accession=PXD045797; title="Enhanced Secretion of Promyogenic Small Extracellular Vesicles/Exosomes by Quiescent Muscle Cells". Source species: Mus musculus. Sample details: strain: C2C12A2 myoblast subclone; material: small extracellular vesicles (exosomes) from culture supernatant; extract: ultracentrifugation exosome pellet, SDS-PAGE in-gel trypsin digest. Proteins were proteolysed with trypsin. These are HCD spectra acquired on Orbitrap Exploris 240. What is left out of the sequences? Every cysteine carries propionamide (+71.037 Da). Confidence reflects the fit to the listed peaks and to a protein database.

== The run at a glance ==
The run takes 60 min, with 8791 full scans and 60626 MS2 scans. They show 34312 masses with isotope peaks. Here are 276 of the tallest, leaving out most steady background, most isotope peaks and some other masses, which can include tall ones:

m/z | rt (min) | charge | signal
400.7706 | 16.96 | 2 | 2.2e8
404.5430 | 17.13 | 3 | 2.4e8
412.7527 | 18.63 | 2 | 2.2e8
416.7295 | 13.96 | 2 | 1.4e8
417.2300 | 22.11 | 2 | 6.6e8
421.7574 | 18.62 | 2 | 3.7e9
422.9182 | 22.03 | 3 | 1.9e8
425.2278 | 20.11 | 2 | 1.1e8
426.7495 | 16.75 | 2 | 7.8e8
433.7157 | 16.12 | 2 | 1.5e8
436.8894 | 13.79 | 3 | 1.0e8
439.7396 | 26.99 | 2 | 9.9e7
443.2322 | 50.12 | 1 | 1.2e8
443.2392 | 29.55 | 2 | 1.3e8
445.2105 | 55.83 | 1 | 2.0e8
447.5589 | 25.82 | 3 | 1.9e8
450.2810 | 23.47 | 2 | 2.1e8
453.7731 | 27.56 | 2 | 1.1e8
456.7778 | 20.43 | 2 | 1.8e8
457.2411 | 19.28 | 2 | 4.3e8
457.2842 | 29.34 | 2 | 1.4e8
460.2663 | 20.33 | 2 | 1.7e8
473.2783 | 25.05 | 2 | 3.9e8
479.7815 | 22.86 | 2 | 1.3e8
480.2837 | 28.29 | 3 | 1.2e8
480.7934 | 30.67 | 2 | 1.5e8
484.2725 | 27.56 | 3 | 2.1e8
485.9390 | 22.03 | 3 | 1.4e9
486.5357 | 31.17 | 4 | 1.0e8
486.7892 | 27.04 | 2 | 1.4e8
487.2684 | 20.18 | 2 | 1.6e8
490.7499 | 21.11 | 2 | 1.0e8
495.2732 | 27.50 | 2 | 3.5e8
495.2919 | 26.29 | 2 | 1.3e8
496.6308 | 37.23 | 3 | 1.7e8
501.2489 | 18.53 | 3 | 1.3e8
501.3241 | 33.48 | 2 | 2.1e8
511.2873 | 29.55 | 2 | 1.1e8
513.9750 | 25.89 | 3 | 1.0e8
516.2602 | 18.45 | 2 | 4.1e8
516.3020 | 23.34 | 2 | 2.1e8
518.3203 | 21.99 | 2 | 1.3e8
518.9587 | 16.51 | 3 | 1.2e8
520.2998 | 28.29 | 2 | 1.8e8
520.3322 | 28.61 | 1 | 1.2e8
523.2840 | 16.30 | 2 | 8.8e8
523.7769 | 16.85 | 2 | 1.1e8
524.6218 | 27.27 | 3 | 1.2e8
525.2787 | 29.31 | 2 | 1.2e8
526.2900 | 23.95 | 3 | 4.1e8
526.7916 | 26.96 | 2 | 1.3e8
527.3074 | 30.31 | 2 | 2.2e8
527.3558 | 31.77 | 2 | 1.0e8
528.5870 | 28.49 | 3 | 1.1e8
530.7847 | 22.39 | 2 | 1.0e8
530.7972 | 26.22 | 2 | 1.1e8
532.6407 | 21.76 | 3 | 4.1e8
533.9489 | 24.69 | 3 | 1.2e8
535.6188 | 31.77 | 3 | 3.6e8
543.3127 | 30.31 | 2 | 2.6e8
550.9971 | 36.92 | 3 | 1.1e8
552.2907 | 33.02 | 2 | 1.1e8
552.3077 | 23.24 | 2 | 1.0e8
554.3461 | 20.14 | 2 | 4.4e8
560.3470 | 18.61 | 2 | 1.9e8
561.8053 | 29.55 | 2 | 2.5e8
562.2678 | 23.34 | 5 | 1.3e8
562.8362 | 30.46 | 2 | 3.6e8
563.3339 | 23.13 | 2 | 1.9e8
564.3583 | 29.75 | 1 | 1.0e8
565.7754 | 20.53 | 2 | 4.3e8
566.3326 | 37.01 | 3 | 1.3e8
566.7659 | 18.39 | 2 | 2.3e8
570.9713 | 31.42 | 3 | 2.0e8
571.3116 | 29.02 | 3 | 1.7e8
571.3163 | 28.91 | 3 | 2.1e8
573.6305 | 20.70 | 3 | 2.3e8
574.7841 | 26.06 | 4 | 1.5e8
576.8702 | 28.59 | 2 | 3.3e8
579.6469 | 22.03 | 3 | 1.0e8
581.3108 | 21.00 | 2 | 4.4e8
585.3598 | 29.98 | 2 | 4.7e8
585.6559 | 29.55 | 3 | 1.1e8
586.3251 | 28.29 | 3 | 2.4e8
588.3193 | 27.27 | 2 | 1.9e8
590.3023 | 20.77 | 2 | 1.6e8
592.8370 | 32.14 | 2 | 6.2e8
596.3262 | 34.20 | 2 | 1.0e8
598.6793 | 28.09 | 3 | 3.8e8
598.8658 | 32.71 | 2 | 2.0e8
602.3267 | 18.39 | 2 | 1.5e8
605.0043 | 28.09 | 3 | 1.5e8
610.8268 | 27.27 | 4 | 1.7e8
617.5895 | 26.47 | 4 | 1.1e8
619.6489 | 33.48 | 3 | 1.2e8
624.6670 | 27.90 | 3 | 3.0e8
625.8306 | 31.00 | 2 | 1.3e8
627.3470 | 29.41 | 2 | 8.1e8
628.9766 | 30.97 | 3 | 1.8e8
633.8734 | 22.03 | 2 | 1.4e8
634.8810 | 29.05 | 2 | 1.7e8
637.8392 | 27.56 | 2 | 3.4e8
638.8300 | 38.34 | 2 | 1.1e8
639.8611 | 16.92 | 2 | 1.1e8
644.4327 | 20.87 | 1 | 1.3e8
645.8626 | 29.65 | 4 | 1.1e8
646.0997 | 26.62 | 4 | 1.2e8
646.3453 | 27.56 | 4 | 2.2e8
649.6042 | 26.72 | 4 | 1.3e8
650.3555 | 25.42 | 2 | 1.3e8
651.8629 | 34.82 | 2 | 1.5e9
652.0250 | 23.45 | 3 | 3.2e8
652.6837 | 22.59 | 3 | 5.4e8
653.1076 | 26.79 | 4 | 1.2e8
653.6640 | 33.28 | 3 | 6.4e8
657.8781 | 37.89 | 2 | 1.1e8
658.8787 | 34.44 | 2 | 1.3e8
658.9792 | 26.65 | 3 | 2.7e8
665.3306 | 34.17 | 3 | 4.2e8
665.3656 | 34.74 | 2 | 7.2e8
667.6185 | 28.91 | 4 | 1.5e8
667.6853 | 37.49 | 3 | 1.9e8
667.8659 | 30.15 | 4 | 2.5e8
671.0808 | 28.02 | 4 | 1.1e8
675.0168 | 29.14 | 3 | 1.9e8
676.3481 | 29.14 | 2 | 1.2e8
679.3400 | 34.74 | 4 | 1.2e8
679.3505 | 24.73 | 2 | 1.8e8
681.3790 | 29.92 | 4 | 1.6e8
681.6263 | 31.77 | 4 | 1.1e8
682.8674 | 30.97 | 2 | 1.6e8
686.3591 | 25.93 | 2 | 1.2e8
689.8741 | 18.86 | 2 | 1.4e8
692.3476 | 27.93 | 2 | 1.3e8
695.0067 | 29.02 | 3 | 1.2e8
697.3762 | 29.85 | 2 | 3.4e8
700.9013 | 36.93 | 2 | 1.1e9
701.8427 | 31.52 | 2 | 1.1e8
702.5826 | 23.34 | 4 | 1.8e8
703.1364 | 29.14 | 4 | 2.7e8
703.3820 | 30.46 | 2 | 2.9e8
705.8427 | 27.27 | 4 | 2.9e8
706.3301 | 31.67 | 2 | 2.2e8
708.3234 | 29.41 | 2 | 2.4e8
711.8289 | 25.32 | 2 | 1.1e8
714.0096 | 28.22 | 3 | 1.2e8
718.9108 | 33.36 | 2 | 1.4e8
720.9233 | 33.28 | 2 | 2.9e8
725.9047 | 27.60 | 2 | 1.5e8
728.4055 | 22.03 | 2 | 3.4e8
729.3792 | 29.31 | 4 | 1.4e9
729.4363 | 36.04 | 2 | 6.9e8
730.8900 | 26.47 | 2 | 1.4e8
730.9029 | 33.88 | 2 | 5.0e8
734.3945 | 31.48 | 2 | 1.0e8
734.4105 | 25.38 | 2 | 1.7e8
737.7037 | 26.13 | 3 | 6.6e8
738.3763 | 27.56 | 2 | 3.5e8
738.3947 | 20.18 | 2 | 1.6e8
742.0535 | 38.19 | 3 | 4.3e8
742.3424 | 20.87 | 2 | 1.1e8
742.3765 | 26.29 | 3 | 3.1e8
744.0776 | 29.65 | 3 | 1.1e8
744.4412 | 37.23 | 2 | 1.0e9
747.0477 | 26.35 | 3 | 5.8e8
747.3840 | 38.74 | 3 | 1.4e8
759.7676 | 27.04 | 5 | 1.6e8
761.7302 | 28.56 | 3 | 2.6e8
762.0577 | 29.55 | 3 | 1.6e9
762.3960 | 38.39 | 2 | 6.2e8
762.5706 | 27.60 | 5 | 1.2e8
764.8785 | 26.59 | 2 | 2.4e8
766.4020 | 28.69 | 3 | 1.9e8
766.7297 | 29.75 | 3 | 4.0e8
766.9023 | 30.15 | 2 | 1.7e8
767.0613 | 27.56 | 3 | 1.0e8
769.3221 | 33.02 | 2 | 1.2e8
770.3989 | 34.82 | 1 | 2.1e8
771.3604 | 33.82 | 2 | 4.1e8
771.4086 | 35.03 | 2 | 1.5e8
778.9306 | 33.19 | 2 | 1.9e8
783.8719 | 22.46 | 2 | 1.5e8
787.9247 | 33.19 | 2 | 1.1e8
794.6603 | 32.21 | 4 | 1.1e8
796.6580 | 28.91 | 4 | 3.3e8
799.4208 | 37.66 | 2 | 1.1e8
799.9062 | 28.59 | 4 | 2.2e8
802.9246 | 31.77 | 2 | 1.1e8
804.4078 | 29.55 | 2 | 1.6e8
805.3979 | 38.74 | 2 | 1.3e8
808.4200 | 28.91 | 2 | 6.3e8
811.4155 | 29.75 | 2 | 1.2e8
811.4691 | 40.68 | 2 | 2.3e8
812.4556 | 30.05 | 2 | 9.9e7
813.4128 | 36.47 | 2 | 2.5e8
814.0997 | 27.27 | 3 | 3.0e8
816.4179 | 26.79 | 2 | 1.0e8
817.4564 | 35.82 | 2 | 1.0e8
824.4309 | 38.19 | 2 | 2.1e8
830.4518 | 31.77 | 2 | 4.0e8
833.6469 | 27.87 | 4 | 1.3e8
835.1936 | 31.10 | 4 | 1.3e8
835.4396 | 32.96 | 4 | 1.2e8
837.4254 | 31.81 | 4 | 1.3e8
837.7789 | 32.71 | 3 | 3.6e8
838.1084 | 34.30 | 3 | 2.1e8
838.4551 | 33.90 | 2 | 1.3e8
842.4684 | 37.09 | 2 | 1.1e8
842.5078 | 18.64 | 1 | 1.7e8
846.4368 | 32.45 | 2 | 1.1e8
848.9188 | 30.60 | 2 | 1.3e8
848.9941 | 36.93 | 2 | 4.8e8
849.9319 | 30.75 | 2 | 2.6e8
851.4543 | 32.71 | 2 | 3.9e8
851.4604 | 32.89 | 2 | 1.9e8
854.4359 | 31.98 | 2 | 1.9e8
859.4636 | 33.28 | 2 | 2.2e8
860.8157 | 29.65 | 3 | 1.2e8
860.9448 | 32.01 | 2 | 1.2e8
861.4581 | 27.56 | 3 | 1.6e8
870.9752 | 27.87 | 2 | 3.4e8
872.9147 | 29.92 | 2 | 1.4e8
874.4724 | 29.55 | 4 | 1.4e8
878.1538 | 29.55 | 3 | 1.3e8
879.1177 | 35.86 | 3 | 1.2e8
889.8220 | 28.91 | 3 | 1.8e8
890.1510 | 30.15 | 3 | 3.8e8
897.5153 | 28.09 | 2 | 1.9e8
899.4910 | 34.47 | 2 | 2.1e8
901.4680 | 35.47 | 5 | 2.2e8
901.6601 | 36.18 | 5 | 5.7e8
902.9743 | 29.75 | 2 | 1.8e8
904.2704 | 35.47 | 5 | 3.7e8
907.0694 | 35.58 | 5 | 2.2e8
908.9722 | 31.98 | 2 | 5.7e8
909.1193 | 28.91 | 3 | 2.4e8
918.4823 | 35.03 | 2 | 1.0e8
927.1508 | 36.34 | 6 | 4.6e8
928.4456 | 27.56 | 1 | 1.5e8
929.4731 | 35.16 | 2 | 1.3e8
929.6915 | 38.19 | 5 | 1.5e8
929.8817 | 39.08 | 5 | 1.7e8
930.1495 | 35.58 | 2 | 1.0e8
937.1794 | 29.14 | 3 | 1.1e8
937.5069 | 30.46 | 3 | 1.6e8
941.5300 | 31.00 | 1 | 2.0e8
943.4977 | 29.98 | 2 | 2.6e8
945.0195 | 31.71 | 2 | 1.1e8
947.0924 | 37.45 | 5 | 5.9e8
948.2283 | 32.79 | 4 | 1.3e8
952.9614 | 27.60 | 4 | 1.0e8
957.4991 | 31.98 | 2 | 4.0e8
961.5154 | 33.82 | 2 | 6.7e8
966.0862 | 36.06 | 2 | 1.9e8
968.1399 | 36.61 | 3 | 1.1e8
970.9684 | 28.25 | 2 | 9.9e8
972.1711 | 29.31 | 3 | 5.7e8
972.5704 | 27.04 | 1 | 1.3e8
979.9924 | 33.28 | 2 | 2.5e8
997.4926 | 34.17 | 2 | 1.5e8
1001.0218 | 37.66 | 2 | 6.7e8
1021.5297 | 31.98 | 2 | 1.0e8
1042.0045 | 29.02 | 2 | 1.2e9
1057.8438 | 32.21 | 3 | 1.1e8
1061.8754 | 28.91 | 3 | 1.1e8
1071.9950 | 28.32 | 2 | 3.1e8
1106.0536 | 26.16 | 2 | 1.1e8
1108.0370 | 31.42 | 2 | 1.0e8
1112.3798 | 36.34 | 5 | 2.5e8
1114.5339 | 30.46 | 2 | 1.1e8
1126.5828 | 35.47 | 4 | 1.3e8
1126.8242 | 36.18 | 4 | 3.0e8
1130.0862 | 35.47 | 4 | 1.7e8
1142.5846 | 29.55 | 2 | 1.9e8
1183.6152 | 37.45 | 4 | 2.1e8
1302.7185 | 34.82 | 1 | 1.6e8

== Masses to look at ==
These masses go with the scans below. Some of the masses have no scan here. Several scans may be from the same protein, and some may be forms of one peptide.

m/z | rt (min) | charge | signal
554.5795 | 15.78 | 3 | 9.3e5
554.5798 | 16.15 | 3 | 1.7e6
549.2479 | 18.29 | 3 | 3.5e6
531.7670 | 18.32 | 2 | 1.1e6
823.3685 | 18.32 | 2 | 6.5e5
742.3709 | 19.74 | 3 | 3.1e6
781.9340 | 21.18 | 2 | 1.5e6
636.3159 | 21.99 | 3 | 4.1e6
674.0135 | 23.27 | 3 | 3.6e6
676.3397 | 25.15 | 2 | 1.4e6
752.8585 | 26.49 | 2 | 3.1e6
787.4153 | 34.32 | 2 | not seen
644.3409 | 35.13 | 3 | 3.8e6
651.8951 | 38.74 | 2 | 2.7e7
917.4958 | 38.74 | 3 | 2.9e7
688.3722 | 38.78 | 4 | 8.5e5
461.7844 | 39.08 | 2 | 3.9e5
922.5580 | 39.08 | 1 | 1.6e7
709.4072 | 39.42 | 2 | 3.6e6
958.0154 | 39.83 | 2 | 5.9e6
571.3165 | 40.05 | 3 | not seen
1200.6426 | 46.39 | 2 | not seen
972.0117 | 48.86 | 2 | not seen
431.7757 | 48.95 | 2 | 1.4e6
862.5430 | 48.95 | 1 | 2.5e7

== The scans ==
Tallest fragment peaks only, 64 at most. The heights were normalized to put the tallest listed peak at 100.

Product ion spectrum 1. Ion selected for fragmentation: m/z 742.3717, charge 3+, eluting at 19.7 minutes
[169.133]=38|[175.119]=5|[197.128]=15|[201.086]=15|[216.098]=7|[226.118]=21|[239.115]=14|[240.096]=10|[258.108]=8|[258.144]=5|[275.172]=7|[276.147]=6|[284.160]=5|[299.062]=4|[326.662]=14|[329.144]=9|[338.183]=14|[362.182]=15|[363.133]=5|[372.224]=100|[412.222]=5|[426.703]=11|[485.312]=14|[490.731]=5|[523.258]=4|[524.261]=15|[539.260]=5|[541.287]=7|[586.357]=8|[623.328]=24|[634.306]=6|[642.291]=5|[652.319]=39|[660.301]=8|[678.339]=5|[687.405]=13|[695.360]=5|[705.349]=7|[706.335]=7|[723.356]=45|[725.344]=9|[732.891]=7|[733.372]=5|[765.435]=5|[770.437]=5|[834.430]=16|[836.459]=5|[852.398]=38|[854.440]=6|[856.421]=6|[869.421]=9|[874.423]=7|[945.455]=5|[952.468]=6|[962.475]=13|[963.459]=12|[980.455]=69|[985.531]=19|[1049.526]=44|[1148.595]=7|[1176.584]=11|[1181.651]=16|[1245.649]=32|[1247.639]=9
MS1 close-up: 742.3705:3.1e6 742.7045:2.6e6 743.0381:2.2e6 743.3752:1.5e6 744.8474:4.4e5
ID: HTVWQAEQPVSQM[Oxidation]TTLPQK (prob. 99%)
Assigned peaks: y2 (275.17); y3 (372.22); y4 (485.31); y5 (586.36); y6 (687.41); y7 (834.43); y9 (1049.53); y10 (1148.60); y11 (1245.65); y11++ (623.33); b2 (239.12); b3 (338.18); b4 (524.26); b5 (652.32); b5++ (326.66); b6 (723.36); b6++ (362.18); b7 (852.40); b7++ (426.70); b8 (980.46); b8++ (490.73); b9++ (539.26); b10 (1176.58); y2-NH3 (258.14); y7-CH4SO (770.44); y9-CH4SO (985.53); y11-CH4SO (1181.65); b5-H2O (634.31); b6-H2O (705.35); b6-NH3 (706.34); a6 (695.36); a8 (952.47); PV-CO internal (169.13); PV internal (197.13); AE internal (201.09); SQ internal (216.10); QP internal (226.12); EQ-H2O internal (240.10); EQ internal (258.11); PVS internal (284.16); QAE internal (329.14); SQM[Oxidation] internal (363.13); QPVS internal (412.22); PVSQM[Oxidation]T internal (660.30)

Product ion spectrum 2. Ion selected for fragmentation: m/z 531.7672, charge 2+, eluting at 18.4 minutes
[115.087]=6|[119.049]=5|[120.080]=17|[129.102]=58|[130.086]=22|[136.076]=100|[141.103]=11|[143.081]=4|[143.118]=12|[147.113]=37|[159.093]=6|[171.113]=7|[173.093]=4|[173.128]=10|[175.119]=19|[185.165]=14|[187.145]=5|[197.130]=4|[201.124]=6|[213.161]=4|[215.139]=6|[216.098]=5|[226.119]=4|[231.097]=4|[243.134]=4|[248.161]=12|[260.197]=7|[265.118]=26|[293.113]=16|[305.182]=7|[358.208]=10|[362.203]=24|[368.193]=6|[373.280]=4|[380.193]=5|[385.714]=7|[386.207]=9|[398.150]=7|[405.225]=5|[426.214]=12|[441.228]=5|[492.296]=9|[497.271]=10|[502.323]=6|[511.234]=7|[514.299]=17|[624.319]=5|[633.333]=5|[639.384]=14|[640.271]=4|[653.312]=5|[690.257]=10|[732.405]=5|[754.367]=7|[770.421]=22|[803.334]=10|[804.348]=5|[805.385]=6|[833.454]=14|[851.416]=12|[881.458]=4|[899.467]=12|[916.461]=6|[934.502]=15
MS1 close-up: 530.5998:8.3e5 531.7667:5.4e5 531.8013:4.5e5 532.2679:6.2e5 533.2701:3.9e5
ID: YEMHELLK (prob. 99%)
Assigned peaks: y1 (147.11); y2 (260.20); y3 (373.28); y4 (502.32); y5 (639.38); y6 (770.42); y6++ (385.71); y7 (899.47); b2 (293.11); b5 (690.26); b6 (803.33); y1-H2O (129.10); y1-NH3 (130.09); y7-H2O (881.46); y7-H2O++ (441.23); a2 (265.12); EL-CO internal (215.14); EL internal (243.13); HEL internal (380.19); EMH internal (398.15); MHEL internal (511.23); immonium Y (136.08)
Probably co-isolated: KTTVLDVMR (2+, m/z 531.80): y1 (175.12); y3 (405.23); y6 (732.41); y7 (833.45); y8 (934.50)

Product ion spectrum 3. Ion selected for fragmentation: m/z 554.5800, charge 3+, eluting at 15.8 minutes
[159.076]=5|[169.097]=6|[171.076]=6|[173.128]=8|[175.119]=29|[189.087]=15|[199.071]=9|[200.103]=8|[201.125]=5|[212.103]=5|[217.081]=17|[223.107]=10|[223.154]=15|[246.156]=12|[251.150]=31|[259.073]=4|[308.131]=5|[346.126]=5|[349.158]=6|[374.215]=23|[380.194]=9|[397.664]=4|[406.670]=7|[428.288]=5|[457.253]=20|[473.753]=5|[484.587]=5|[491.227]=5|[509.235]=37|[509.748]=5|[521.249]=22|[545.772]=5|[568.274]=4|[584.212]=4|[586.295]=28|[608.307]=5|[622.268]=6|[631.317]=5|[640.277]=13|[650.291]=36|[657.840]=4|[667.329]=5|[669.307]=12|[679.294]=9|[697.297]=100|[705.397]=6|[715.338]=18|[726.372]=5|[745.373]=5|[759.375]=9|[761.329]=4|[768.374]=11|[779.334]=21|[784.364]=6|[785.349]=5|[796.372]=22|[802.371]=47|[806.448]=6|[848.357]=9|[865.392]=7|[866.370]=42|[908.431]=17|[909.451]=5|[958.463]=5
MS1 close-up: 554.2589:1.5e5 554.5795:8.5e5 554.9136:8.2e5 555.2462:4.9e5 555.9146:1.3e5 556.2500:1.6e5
ID: HLEEMGVSEEM[Oxidation]QAR (prob. 99%)
Assigned peaks: y1 (175.12); y2 (246.16); y3 (374.22); y4 (521.25); y5 (650.29); y6 (779.33); y7 (866.37); b2 (251.15); b3 (380.19); b4 (509.24); b5 (640.28); b6 (697.30); b7 (796.37); y4-CH4SO (457.25); y5-CH4SO (586.30); y6-CH4SO (715.34); y6-H2O (761.33); y7-CH4SO (802.37); y7-H2O (848.36); y9-CH4SO (958.46); b4-H2O (491.23); b5-H2O (622.27); b6-H2O (679.29); b8-H2O (865.39); a2 (223.15); a6 (669.31); a7 (768.37); SE-CO internal (189.09); SE-H2O internal (199.07); QA internal (200.10); SE internal (217.08); SEE internal (346.13)

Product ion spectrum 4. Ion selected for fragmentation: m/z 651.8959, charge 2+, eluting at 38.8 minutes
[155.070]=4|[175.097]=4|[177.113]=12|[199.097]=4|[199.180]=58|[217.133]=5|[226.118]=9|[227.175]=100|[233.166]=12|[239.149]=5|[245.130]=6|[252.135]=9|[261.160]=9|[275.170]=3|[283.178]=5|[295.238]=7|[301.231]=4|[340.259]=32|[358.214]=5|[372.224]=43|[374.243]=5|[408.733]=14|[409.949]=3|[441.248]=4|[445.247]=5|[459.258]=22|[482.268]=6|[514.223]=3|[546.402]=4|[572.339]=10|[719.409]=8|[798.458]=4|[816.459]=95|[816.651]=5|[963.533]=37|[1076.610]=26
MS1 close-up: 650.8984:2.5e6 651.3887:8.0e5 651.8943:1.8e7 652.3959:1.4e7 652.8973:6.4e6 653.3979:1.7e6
ID: LLLFPFLSPQK (prob. 99%)
Assigned peaks: y2 (275.17); y3 (372.22); y4 (459.26); y5 (572.34); y6 (719.41); y7 (816.46); y7++ (408.73); y8 (963.53); y8++ (482.27); y9 (1076.61); b2 (227.18); b3 (340.26); y4-H2O (441.25); y7-H2O (798.46); a2 (199.18); FP-CO internal (217.13); PQ internal (226.12); LF-CO internal (233.17); FP internal (245.13); LF internal (261.16); LFP internal (358.21); LLF internal (374.24); PFLS internal (445.25)

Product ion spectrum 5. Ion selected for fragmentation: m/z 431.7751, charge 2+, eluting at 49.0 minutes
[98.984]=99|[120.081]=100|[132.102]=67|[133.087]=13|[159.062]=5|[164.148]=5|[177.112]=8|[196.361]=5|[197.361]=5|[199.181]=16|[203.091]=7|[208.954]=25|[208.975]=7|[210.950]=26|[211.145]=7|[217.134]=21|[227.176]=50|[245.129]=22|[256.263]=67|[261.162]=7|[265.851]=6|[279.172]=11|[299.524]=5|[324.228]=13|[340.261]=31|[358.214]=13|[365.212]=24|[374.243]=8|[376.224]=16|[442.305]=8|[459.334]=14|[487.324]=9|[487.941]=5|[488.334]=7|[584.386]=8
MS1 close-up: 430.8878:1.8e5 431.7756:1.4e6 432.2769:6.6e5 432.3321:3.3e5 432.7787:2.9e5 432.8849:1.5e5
Compared with scan 4, this peptide measures about 440.24 Da lighter. Recurring here: scan 4's b2 and b3. Moved by the same mass: that scan's y5 to 132.10 (y1 here), y6 to 279.17 (y2 here), y7 to 376.22 (y3 here).
ID: LLLFPFL (prob. 95%)
Assigned peaks: y1 (132.10); y2 (279.17); y3 (376.22); b2 (227.18); b3 (340.26); b4 (487.32); b5 (584.39); y2-H2O (261.16); y3-H2O (358.21); a2 (199.18); a4 (459.33); FP-CO internal (217.13); FP internal (245.13); LLF internal (374.24); immonium F (120.08)

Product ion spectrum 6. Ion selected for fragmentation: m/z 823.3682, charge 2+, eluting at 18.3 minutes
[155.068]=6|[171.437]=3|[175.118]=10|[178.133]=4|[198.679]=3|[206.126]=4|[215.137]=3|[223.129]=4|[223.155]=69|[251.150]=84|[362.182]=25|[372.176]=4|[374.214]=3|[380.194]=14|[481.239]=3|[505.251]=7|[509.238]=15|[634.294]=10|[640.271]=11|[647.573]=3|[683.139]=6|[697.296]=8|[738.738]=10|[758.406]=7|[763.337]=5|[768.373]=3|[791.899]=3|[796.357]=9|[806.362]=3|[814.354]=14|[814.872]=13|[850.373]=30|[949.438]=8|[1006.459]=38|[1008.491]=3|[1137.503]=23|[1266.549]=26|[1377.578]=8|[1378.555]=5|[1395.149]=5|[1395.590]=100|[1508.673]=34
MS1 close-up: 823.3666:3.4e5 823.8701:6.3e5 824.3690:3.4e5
Relative to scan 3, this peptide measures about 16.00 Da lighter. Shared peaks include that scan's b2, b3, b4, b5, b6, b7, y1 and y3. Shifted by that mass: that scan's y4 to 505.25, y5 to 634.29, y6 to 763.34, y7 to 850.37.
ID: HLEEMGVSEEMQAR (prob. 99%)
Assigned peaks: y1 (175.12); y3 (374.21); y4 (505.25); y5 (634.29); y6 (763.34); y7 (850.37); y8 (949.44); y9 (1006.46); y10 (1137.50); y11 (1266.55); y12 (1395.59); y13 (1508.67); b2 (251.15); b3 (380.19); b4 (509.24); b5 (640.27); b6 (697.30); b7 (796.36); y12-H2O (1377.58); y12-NH3 (1378.56); b3-H2O (362.18); a2 (223.16); a4 (481.24); a7 (768.37); parent-H2O++ (814.35); LEE internal (372.18)

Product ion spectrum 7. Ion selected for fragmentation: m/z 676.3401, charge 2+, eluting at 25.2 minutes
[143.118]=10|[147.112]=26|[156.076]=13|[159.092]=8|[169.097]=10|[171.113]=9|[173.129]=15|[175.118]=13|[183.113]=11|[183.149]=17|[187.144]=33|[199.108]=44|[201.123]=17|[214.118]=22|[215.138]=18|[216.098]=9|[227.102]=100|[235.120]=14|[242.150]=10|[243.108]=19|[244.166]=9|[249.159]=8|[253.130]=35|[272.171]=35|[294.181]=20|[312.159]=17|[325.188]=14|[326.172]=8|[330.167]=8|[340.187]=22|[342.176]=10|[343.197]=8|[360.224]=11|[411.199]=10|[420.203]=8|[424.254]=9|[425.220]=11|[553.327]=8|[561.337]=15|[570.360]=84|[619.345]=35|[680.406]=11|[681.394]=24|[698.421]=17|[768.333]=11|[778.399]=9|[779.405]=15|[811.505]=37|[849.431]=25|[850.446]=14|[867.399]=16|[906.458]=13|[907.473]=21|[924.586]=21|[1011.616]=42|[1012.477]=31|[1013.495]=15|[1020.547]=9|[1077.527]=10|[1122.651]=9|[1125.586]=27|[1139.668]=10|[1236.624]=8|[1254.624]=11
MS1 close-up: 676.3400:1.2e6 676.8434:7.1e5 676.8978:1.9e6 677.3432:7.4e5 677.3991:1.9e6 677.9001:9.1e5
ID: PEIYTEPEVFK (prob. 99%)
Assigned peaks: y1 (147.11); y2 (294.18); y5 (619.35); y7 (849.43); y7++ (425.22); y9 (1125.59); y10 (1254.62); b2 (227.10); b3 (340.19); y10-H2O (1236.62); a2 (199.11); PEV internal (326.17)

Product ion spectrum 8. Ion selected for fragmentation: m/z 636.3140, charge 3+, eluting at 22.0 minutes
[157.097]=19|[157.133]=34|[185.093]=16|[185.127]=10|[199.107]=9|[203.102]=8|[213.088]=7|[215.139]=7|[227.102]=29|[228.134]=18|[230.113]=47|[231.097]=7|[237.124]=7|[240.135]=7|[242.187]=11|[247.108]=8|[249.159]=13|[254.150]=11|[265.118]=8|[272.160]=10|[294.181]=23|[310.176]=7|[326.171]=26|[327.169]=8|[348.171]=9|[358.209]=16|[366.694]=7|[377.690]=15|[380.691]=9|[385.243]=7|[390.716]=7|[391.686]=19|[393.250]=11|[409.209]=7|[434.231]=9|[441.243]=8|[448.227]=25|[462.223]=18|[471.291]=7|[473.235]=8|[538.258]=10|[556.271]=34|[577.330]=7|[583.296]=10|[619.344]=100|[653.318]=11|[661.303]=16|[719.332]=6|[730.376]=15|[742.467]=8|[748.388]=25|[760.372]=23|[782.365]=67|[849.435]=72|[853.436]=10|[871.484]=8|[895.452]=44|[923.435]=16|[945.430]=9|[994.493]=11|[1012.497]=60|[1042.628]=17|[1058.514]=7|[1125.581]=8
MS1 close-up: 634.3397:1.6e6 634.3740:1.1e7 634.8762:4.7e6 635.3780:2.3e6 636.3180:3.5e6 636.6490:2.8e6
Compared with scan 7, the neutral mass is about 555.25 Da heavier. Recurring here: scan 7's y2, y5, y7 and y9. Moved by the same mass: that scan's b2 to 782.37 (b7 here), b3 to 895.45 (b8 here).
ID: SPQKDPEIYTEPEVFK (prob. 90%)
Assigned peaks: y2 (294.18); y3 (393.25); y5 (619.34); y5++ (310.18); y6 (748.39); y7 (849.44); y8 (1012.50); y9 (1125.58); b2 (185.09); b4 (441.24); b5 (556.27); b6 (653.32); b6++ (327.17); b7 (782.37); b7++ (391.69); b8 (895.45); b8++ (448.23); b9 (1058.51); y6-H2O (730.38); y8-H2O (994.49); b5-H2O (538.26); a2 (157.10); PE-CO internal (199.11); TE-CO internal (203.10); DP internal (213.09); PE internal (227.10); TE internal (231.10); YT-CO internal (237.12); YT-H2O internal (247.11); YT internal (265.12); PEV internal (326.17); PEVF internal (473.24)

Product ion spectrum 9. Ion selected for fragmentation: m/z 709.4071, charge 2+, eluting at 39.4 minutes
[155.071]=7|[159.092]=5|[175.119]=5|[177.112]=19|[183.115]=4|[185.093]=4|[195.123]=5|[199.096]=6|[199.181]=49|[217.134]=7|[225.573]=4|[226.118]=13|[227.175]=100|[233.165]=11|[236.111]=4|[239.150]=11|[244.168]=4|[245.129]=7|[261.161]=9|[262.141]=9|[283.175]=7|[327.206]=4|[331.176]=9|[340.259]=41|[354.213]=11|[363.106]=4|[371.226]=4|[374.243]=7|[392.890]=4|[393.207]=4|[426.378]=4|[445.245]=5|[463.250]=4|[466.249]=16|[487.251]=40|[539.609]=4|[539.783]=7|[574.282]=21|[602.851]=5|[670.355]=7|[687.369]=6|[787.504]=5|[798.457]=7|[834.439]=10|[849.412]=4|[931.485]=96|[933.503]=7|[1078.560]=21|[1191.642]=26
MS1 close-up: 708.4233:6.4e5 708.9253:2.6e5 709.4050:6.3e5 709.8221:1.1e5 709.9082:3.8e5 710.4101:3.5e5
Against scan 4, the neutral mass is about 115.02 Da heavier. Recurring here: scan 4's b2 and b3. Moved by the same mass: that scan's y3 to 487.25 (y4 here), y4 to 574.28 (y5 here), y5 to 687.37 (y6 here), y6 to 834.44 (y7 here), y7 to 931.49 (y8 here).
ID: LLLFPFLSPQKD (prob. 99%)
Assigned peaks: y2 (262.14); y4 (487.25); y5 (574.28); y6 (687.37); y7 (834.44); y8 (931.49); y8++ (466.25); y9 (1078.56); y9++ (539.78); y10 (1191.64); b2 (227.18); b3 (340.26); a2 (199.18); SP internal (185.09); FP-CO internal (217.13); PQ internal (226.12); LF-CO internal (233.17); FP internal (245.13); LF internal (261.16); PQK internal (354.21); LLF internal (374.24); PFLS internal (445.25); PFLSPQ internal (670.36)

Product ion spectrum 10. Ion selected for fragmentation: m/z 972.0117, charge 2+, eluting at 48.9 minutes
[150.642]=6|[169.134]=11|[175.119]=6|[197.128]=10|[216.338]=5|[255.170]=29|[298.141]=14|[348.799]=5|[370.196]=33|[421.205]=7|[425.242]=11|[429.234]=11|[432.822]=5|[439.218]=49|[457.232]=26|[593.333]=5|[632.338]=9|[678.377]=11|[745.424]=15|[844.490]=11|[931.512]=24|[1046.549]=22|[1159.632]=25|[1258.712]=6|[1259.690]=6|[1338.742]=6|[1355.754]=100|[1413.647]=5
ID: [Formyl]-ILDSMPVLDSVLNETLR (prob. 85%)
Assigned peaks: y1 (175.12); y5 (632.34); y6 (745.42); y7 (844.49); y8 (931.51); y9 (1046.55); y10 (1159.63); y11 (1258.71); y12 (1355.75); y12++ (678.38); b2 (255.17); b3 (370.20); b4 (457.23); y12-NH3 (1338.74); b4-H2O (439.22); a4 (429.23); PV-CO internal (169.13); PV internal (197.13); PVLD internal (425.24)

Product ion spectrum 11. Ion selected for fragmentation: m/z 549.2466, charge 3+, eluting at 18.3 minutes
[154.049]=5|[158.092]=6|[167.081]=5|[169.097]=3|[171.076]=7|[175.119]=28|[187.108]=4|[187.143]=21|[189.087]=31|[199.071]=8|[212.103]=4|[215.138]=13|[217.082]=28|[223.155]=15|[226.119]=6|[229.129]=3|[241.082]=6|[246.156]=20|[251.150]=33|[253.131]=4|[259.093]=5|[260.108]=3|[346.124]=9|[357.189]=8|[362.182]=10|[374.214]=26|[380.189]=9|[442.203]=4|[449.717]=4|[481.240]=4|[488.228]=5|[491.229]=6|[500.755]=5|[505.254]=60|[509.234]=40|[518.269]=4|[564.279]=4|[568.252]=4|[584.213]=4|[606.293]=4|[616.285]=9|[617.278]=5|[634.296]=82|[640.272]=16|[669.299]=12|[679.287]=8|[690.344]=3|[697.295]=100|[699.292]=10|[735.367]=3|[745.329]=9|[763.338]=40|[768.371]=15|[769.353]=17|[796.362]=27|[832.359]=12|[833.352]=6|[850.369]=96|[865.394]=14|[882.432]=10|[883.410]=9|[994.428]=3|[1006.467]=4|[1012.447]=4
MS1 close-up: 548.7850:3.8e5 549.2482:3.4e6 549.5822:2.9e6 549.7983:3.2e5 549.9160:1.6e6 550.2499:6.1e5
Same neutral mass as scan 6, in a different charge state and at about the same time. Shared peaks include scan 6's b7, y1, y3, y4, y5, y6, y7 and y9.
ID: HLEEMGVSEEMQAR (prob. 99%)
Assigned peaks: y1 (175.12); y2 (246.16); y3 (374.21); y4 (505.25); y4++ (253.13); y5 (634.30); y6 (763.34); y7 (850.37); y9 (1006.47); b2 (251.15); b3 (380.19); b4 (509.23); b5 (640.27); b6 (697.30); b7 (796.36); b8++ (442.20); b9 (1012.45); y1-NH3 (158.09); y2-NH3 (229.13); y3-NH3 (357.19); y4-NH3 (488.23); y5-H2O (616.29); y6-H2O (745.33); y7-H2O (832.36); y7-NH3 (833.35); b3-H2O (362.18); b4-H2O (491.23); b6-H2O (679.29); b8-H2O (865.39); b9-H2O (994.43); a2 (223.16); a4 (481.24); a6 (669.30); a7 (768.37); VS-H2O internal (169.10); VS internal (187.11); SE-CO internal (189.09); SE-H2O internal (199.07); SE internal (217.08); EE-H2O internal (241.08); EE internal (259.09); MQ internal (260.11); SEE internal (346.12)

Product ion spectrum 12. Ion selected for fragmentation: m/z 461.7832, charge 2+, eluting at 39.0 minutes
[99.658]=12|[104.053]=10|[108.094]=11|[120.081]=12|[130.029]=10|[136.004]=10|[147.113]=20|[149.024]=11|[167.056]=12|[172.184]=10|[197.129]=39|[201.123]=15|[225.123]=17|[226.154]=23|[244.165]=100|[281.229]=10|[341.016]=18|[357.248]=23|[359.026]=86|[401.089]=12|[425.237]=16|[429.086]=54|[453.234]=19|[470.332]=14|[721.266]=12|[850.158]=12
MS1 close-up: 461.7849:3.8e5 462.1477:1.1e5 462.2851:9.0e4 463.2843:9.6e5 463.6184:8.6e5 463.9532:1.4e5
ID: [Gln->pyro-Glu]-QLDLLLPK (prob. 99%)
Assigned peaks: y1 (147.11); y2 (244.17); y3 (357.25); y4 (470.33); b2 (225.12); b4 (453.23); y2-H2O (226.15); a2 (197.13); a4 (425.24)

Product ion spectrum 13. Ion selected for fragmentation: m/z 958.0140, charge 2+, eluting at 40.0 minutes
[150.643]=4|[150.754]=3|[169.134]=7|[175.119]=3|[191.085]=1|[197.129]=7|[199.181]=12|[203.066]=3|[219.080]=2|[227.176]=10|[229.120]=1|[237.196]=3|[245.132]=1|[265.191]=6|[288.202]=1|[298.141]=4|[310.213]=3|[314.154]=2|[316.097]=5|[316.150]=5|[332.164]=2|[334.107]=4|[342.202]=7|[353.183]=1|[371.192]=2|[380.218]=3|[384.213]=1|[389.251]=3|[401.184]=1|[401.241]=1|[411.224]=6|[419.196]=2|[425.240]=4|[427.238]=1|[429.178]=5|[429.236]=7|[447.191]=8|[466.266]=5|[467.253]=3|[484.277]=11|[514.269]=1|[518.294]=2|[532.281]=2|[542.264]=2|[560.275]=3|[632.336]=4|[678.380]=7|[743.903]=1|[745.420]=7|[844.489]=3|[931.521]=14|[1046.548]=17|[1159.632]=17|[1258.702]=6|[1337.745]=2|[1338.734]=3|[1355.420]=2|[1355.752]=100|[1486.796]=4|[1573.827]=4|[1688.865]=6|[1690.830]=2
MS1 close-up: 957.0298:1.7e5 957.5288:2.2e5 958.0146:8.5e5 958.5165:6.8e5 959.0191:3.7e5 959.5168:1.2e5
Against scan 10, this peptide measures about 28.00 Da lighter. Shared peaks include that scan's y6, y7, y8, y9, y10, y11, y12 and y12++. Shifted by that mass: scan 10's b2 to 227.18, b3 to 342.20, b4 to 429.24.
ID: ILDSMPVLDSVLNETLR (prob. 99%)
Assigned peaks: y1 (175.12); y2 (288.20); y3 (389.25); y4 (518.29); y5 (632.34); y6 (745.42); y7 (844.49); y8 (931.52); y8++ (466.27); y9 (1046.55); y10 (1159.63); y11 (1258.70); y12 (1355.75); y12++ (678.38); y13 (1486.80); y13++ (743.90); y14 (1573.83); y15 (1688.87); b2 (227.18); b3 (342.20); b4 (429.24); b5 (560.28); y12-H2O (1337.75); y12-NH3 (1338.73); b4-H2O (411.22); b5-H2O (542.26); a2 (199.18); a4 (401.24); a5 (532.28); PV-CO internal (169.13); SM-CO internal (191.09); PV internal (197.13); DS internal (203.07); SM internal (219.08); LD internal (229.12); LDS-H2O internal (298.14); PVL internal (310.21); DSM-H2O internal (316.10); LDS internal (316.15); DSM internal (334.11); PVLD internal (425.24); LDSM internal (447.19)

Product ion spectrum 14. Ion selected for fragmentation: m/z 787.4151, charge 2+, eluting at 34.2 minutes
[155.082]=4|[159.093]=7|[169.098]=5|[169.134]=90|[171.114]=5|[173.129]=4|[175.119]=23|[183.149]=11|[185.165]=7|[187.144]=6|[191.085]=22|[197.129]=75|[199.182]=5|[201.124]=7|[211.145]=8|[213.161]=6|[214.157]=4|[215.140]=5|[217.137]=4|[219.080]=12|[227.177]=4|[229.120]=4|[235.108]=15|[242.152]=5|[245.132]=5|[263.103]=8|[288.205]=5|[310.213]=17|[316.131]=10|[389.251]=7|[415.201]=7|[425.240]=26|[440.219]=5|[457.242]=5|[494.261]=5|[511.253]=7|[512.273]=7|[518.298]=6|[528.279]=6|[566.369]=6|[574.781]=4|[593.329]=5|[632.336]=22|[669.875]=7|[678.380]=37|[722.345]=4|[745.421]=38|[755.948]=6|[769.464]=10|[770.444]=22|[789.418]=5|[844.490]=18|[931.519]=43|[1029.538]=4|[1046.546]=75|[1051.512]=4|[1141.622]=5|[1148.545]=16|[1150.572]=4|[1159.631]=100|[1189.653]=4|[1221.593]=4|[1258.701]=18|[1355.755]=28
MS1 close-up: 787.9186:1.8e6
Relative to scan 13, this peptide measures about 341.20 Da lighter. The peaks in common include scan 13's y6, y7, y8, y9, y10, y11, y12 and y12++. Moved by the same mass: that scan's b5 to 219.08 (b2 here).
ID: SMPVLDSVLNETLR (prob. 99%)
Assigned peaks: y1 (175.12); y2 (288.21); y3 (389.25); y4 (518.30); y5 (632.34); y6 (745.42); y7 (844.49); y8 (931.52); y9 (1046.55); y10 (1159.63); y11 (1258.70); y12 (1355.76); y12++ (678.38); b2 (219.08); b3 (316.13); b4 (415.20); b5 (528.28); y10-H2O (1141.62); a2 (191.09); PV-CO internal (169.13); VL-CO internal (185.17); TL-CO internal (187.14); PV internal (197.13); LD-CO internal (201.12); VL internal (213.16); TL internal (215.14); LD internal (229.12); PVL internal (310.21); PVLD internal (425.24); PVLDS internal (512.27)

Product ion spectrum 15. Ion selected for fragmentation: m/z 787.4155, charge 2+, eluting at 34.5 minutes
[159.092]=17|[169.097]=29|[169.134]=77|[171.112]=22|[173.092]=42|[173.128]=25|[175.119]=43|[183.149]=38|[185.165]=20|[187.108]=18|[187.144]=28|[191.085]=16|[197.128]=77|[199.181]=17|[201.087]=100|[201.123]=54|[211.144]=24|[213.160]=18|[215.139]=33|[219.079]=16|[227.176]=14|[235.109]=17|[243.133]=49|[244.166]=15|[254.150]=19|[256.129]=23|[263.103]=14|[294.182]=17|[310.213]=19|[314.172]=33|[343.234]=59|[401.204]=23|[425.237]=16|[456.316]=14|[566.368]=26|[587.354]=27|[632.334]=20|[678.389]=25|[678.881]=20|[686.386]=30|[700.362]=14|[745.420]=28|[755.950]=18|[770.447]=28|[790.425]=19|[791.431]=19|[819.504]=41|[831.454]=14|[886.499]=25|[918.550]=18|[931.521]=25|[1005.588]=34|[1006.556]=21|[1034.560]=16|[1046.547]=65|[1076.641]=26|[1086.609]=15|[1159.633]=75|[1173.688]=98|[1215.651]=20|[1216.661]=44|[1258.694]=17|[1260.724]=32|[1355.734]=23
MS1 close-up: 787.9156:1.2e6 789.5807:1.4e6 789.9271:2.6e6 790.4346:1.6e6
Same precursor as scan 14 and at about the same time. Recurring here: scan 14's y5, y6, y8, y9, y10, y11, y12 and y12++.
ID: SMPVLDSVLNETLR (prob. 99%)
Assigned peaks: y1 (175.12); y5 (632.33); y6 (745.42); y8 (931.52); y9 (1046.55); y10 (1159.63); y11 (1258.69); y12 (1355.73); y12++ (678.39); b2 (219.08); a2 (191.09)

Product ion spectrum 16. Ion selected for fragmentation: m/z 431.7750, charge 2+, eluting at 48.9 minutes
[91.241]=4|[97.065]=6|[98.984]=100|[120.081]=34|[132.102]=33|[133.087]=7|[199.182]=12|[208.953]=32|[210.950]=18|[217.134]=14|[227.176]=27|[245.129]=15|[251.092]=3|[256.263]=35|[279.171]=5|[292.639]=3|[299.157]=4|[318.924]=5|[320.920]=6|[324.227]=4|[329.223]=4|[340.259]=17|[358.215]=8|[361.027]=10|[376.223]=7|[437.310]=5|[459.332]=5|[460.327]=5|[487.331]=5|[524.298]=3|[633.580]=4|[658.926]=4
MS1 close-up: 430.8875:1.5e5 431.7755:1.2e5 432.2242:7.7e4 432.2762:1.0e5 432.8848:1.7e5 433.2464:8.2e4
The same precursor as scan 5 and at about the same time. The peaks in common include that scan's b2, b3, b4, y1, y2 and y3.
ID: LLLFPFL (prob. 98%)
Assigned peaks: y1 (132.10); y2 (279.17); y3 (376.22); b2 (227.18); b3 (340.26); b4 (487.33); y3-H2O (358.22); a2 (199.18); a4 (459.33); immonium F (120.08)

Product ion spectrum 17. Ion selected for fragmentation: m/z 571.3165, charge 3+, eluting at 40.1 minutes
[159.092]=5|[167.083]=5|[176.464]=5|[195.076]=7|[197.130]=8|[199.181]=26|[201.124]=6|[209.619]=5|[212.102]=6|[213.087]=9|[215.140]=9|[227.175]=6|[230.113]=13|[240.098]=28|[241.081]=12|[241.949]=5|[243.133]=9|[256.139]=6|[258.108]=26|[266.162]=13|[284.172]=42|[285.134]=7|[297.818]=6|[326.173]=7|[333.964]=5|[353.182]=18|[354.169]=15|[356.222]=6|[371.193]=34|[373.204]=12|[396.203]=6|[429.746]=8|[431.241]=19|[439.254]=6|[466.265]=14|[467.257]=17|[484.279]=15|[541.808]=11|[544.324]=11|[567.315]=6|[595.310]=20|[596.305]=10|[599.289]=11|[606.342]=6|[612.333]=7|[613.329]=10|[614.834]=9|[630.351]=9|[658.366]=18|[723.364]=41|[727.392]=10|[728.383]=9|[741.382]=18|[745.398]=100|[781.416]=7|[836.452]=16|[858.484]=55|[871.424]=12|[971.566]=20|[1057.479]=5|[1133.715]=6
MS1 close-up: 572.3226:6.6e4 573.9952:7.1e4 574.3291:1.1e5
ID: QEIIEQLLSNIFHK (prob. 99%)
Assigned peaks: y2 (284.17); y3 (431.24); y4 (544.32); y5 (658.37); y6 (745.40); y6++ (373.20); y7 (858.48); y7++ (429.75); y8 (971.57); y10++ (614.83); b2 (258.11); b3 (371.19); b4 (484.28); b5 (613.33); b6 (741.38); y2-H2O (266.16); y6-H2O (727.39); y6-NH3 (728.38); y9-NH3++ (541.81); b2-H2O (240.10); b2-NH3 (241.08); b3-H2O (353.18); b3-NH3 (354.17); b4-H2O (466.27); b4-NH3 (467.26); b5-H2O (595.31); b6-H2O (723.36); b7-H2O (836.45); a2 (230.11); II-CO internal (199.18); LS internal (201.12); EI-CO internal (215.14); II internal (227.18); EI internal (243.13); FH internal (285.13)

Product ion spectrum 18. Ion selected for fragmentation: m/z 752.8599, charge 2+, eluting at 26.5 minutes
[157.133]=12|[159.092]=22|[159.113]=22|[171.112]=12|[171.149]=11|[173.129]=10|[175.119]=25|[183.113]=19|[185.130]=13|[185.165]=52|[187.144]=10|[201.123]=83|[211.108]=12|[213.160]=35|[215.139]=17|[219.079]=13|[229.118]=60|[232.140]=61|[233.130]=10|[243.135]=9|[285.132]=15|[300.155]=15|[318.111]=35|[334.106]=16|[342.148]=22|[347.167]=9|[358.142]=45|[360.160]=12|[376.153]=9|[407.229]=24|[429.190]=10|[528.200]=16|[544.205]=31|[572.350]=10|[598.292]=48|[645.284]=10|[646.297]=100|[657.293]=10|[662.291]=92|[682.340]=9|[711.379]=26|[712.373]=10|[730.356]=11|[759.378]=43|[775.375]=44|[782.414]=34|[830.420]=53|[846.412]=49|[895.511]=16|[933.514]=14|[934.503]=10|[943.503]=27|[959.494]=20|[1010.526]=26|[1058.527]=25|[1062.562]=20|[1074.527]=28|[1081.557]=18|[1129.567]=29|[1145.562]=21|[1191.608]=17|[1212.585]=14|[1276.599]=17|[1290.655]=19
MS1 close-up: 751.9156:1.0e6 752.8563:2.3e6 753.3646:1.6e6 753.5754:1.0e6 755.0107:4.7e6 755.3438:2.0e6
ID: EVM[Oxidation]ADLALPMADGR (prob. 98%)
Assigned peaks: y1 (175.12); y2 (232.14); y3 (347.17); y6 (646.30); y7 (759.38); y8 (830.42); y9 (943.50); y10 (1058.53); y11 (1129.57); y12 (1276.60); b2 (229.12); b3 (376.15); b2-H2O (211.11); b3-H2O (358.14); b5-H2O (544.21); b6-H2O (657.29); b7-CH4SO (682.34); a2 (201.12); ADL internal (300.16); MAD internal (318.11); M[Oxidation]AD internal (334.11)

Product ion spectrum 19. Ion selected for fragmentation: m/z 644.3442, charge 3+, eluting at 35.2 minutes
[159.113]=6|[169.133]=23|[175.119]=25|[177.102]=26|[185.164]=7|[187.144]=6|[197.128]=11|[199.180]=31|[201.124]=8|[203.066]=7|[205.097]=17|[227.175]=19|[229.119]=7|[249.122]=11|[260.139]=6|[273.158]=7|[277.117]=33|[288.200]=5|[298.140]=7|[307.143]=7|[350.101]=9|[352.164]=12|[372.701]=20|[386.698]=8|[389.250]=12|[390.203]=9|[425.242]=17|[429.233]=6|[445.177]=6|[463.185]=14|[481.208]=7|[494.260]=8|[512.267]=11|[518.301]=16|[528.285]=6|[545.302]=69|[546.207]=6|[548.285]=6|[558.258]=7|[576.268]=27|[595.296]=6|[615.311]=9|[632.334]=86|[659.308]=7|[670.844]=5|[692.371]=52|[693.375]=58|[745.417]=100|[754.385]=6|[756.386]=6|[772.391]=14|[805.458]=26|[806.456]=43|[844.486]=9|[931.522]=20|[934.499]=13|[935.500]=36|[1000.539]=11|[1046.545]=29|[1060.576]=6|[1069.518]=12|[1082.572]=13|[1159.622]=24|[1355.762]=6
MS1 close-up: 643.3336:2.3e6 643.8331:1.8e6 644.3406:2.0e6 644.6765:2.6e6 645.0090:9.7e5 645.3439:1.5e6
Compared with scan 13, the neutral mass is about 16.00 Da heavier. The peaks in common include scan 13's y2, y3, y5, y6, y7, y8, y9 and y10. Moved by the same mass: scan 13's b5 to 576.27.
ID: ILDSM[Oxidation]PVLDSVLNETLR (prob. 99%)
Assigned peaks: y1 (175.12); y2 (288.20); y3 (389.25); y5 (632.33); y6 (745.42); y7 (844.49); y8 (931.52); y9 (1046.55); y10 (1159.62); b2 (227.18); b4 (429.23); b5 (576.27); b7 (772.39); y5-NH3 (615.31); b5-CH4SO (512.27); b5-H2O (558.26); b7-H2O (754.39); b10-H2O (1069.52); a2 (199.18); PV-CO internal (169.13); PV internal (197.13); LD-CO internal (201.12); DS internal (203.07); LD internal (229.12); DSM[Oxidation] internal (350.10); LDSM[Oxidation] internal (463.19)
Probably co-isolated: GFFELFPSVSR (2+, m/z 643.33): b2 (205.10); b3 (352.16); b4 (481.21); y5 (545.30); y6 (692.37); y7 (805.46); y8 (934.50)

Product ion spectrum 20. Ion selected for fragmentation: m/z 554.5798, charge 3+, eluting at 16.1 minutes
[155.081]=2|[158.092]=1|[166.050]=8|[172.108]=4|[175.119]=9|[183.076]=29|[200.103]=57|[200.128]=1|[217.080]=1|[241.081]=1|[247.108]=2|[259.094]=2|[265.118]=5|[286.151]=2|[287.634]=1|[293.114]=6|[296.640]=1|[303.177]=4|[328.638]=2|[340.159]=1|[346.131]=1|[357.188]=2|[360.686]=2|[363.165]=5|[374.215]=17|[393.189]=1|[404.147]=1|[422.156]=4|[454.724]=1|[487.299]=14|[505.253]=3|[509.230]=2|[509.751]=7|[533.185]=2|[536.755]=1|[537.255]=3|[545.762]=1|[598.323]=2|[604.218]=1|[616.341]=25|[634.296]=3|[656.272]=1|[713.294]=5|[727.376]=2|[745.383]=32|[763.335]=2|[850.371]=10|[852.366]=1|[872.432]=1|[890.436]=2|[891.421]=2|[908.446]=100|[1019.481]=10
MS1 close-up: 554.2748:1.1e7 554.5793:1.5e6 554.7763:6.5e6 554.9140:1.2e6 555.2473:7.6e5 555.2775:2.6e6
Same precursor as scan 3 and at about the same time. A modification may sit on another residue here, which would move the fragments between the two sites. The peaks in common include scan 3's b4, y1 and y3.
ID: HLEEM[Oxidation]GVSEEMQAR (prob. 85%)
Assigned peaks: y1 (175.12); y3 (374.22); y4 (505.25); y5 (634.30); y6 (763.34); y7 (850.37); b4 (509.23); b5 (656.27); b5++ (328.64); b6 (713.29); y1-NH3 (158.09); y3-NH3 (357.19)
Probably co-isolated: AQYEEIAQR (2+, m/z 554.27): b2 (200.10); y2 (303.18); b3 (363.17); y4 (487.30); y5 (616.34); y6 (745.38); y7 (908.45)

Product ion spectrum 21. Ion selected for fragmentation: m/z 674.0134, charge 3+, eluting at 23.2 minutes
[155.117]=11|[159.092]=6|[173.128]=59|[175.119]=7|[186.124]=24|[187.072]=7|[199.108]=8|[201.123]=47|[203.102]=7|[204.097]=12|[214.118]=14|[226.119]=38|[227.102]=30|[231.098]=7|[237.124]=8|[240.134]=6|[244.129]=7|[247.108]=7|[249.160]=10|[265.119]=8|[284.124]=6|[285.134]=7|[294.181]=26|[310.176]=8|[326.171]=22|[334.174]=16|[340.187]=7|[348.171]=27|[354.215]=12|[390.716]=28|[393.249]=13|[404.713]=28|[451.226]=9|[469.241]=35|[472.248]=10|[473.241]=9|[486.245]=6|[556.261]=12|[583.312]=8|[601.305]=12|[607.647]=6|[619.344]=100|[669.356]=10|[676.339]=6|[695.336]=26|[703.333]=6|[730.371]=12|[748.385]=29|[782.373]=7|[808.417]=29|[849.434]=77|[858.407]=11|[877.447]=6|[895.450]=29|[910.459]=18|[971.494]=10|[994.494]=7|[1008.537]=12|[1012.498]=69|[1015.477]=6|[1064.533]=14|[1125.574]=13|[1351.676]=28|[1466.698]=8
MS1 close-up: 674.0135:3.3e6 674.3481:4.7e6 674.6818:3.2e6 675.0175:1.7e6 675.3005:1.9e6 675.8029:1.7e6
Against scan 8, this peptide measures about 113.10 Da heavier. Recurring here: scan 8's y2, y3, y5, y5++, y6, y7, y8 and y9. Shifted by that mass: scan 8's b5 to 669.36 (b6 here), b7 to 895.45 (b8 here), b8 to 1008.54 (b9 here).
ID: LSPQKDPEIYTEPEVFK (prob. 99%)
Assigned peaks: y2 (294.18); y3 (393.25); y5 (619.34); y5++ (310.18); y6 (748.39); y7 (849.43); y8 (1012.50); y9 (1125.57); y11 (1351.68); y11++ (676.34); y12 (1466.70); y15++ (910.46); b2 (201.12); b6 (669.36); b8 (895.45); b9 (1008.54); y6-H2O (730.37); y8-H2O (994.49); b8-H2O (877.45); a2 (173.13); PE-CO internal (199.11); TE-CO internal (203.10); PQ internal (226.12); PE internal (227.10); TE internal (231.10); YT-CO internal (237.12); KD internal (244.13); YT-H2O internal (247.11); YT internal (265.12); PEV internal (326.17); PEI internal (340.19); PQK internal (354.22); PQKD internal (469.24); PEVF internal (473.24); PQKDPE internal (695.34)

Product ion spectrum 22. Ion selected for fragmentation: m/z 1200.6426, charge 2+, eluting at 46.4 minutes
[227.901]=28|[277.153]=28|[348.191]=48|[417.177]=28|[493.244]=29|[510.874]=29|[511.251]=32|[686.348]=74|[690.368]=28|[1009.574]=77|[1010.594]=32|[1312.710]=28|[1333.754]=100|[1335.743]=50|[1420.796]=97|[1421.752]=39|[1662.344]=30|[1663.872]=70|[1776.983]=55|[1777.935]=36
ID: LYSFLLNESPLNPLLASFFSK (prob. 90%)
Assigned peaks: y6 (686.35); y9 (1009.57); y12 (1333.75); y13 (1420.80); y15 (1663.87); y16 (1776.98); b2 (277.15); b4 (511.25); b4-H2O (493.24); SFL internal (348.19)

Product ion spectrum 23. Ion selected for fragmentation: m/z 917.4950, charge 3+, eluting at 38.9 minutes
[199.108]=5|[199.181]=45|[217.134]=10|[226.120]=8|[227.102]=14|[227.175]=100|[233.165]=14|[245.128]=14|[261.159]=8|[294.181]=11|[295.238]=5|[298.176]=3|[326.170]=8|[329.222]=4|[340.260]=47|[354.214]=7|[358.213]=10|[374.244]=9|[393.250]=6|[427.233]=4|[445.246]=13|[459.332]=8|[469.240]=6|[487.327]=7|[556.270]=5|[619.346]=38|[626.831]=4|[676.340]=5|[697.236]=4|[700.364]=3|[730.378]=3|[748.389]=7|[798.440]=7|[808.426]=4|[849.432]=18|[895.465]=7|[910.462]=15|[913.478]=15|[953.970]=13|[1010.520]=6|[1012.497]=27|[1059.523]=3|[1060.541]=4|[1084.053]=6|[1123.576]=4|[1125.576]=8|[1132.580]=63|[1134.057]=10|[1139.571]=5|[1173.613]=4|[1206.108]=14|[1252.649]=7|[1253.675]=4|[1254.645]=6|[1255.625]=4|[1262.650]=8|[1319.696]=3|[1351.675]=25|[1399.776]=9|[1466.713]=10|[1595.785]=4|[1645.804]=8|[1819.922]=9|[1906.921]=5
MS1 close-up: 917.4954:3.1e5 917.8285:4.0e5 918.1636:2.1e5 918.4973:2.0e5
Against scan 21, the neutral mass is about 730.44 Da heavier. The peaks in common include scan 21's y6, y7, y8, y9, y11, y11++, y12 and y15++. Shifted by that mass: that scan's b6 to 1399.78 (b12 here).
ID: LLLFPFLSPQKDPEIYTEPEVFK (prob. 99%)
Assigned peaks: y2 (294.18); y3 (393.25); y5 (619.35); y6 (748.39); y7 (849.43); y8 (1012.50); y9 (1125.58); y10 (1254.65); y11 (1351.68); y11++ (676.34); y12 (1466.71); y15 (1819.92); y15++ (910.46); y16 (1906.92); y16++ (953.97); y17++ (1010.52); y18++ (1084.05); y19++ (1132.58); y20++ (1206.11); y21++ (1262.65); b2 (227.18); b3 (340.26); b4 (487.33); b12 (1399.78); y6-H2O (730.38); y19-H2O++ (1123.58); a2 (199.18); a4 (459.33); PE-CO internal (199.11); FP-CO internal (217.13); PQ internal (226.12); PE internal (227.10); LF-CO internal (233.17); FP internal (245.13); LF internal (261.16); LSP internal (298.18); PEV internal (326.17); PQK internal (354.21); LFP internal (358.21); LLF internal (374.24); PFLS internal (445.25); PQKD internal (469.24)

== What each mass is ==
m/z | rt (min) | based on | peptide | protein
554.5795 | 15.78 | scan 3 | HLEEMGVSEEM[Oxidation]QAR | Ptgis
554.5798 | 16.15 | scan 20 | HLEEM[Oxidation]GVSEEMQAR | Ptgis
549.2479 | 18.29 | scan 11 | HLEEMGVSEEMQAR | Ptgis
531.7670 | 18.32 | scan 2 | YEMHELLK | -
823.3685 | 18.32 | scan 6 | HLEEMGVSEEMQAR | Ptgis
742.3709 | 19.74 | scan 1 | HTVWQAEQPVSQM[Oxidation]TTLPQK | Ptgis
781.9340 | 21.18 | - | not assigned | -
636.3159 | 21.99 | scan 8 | SPQKDPEIYTEPEVFK | Ptgis
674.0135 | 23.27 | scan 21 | LSPQKDPEIYTEPEVFK | Ptgis
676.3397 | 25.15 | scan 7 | PEIYTEPEVFK | Ptgis
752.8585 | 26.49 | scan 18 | EVM[Oxidation]ADLALPMADGR | Ptgis
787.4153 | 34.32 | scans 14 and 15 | SMPVLDSVLNETLR | Ptgis
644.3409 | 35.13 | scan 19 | ILDSM[Oxidation]PVLDSVLNETLR | Ptgis
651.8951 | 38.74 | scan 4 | LLLFPFLSPQK | Ptgis
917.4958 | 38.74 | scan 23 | LLLFPFLSPQKDPEIYTEPEVFK | Ptgis
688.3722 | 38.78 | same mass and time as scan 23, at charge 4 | LLLFPFLSPQKDPEIYTEPEVFK | Ptgis
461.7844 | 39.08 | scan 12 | [Gln->pyro-Glu]-QLDLLLPK | Ptgis
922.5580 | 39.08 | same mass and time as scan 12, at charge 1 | [Gln->pyro-Glu]-QLDLLLPK | Ptgis
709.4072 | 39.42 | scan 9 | LLLFPFLSPQKD | Ptgis
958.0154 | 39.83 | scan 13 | ILDSMPVLDSVLNETLR | Ptgis
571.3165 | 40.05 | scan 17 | QEIIEQLLSNIFHK | Ppp6r3
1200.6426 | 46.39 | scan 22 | LYSFLLNESPLNPLLASFFSK | Ppp6r3
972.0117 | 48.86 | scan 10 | [Formyl]-ILDSMPVLDSVLNETLR | Ptgis
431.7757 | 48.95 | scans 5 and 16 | LLLFPFL | Ptgis (or a close relative)
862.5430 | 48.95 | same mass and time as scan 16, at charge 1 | LLLFPFL | Ptgis (or a close relative)

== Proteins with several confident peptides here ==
- Scans 1, 3, 4, 5, 6, 7, 8, 9, 10, 11, 12, 13, 14, 15, 16, 18, 19, 20, 21 and 23: 13 peptides of Prostacyclin synthase (Ptgis, O35074). These scans cover residues 210-217, 263-276, 316-351, 361-374 and 384-406 of its 501 residues. 1 of the peptides could also come from a close relative.
- Scans 17 and 22: 2 peptides of Serine/threonine-protein phosphatase 6 regulatory subunit 3 (Ppp6r3, Q922D4). These scans cover residues 106-126 and 245-258 of its 844 residues.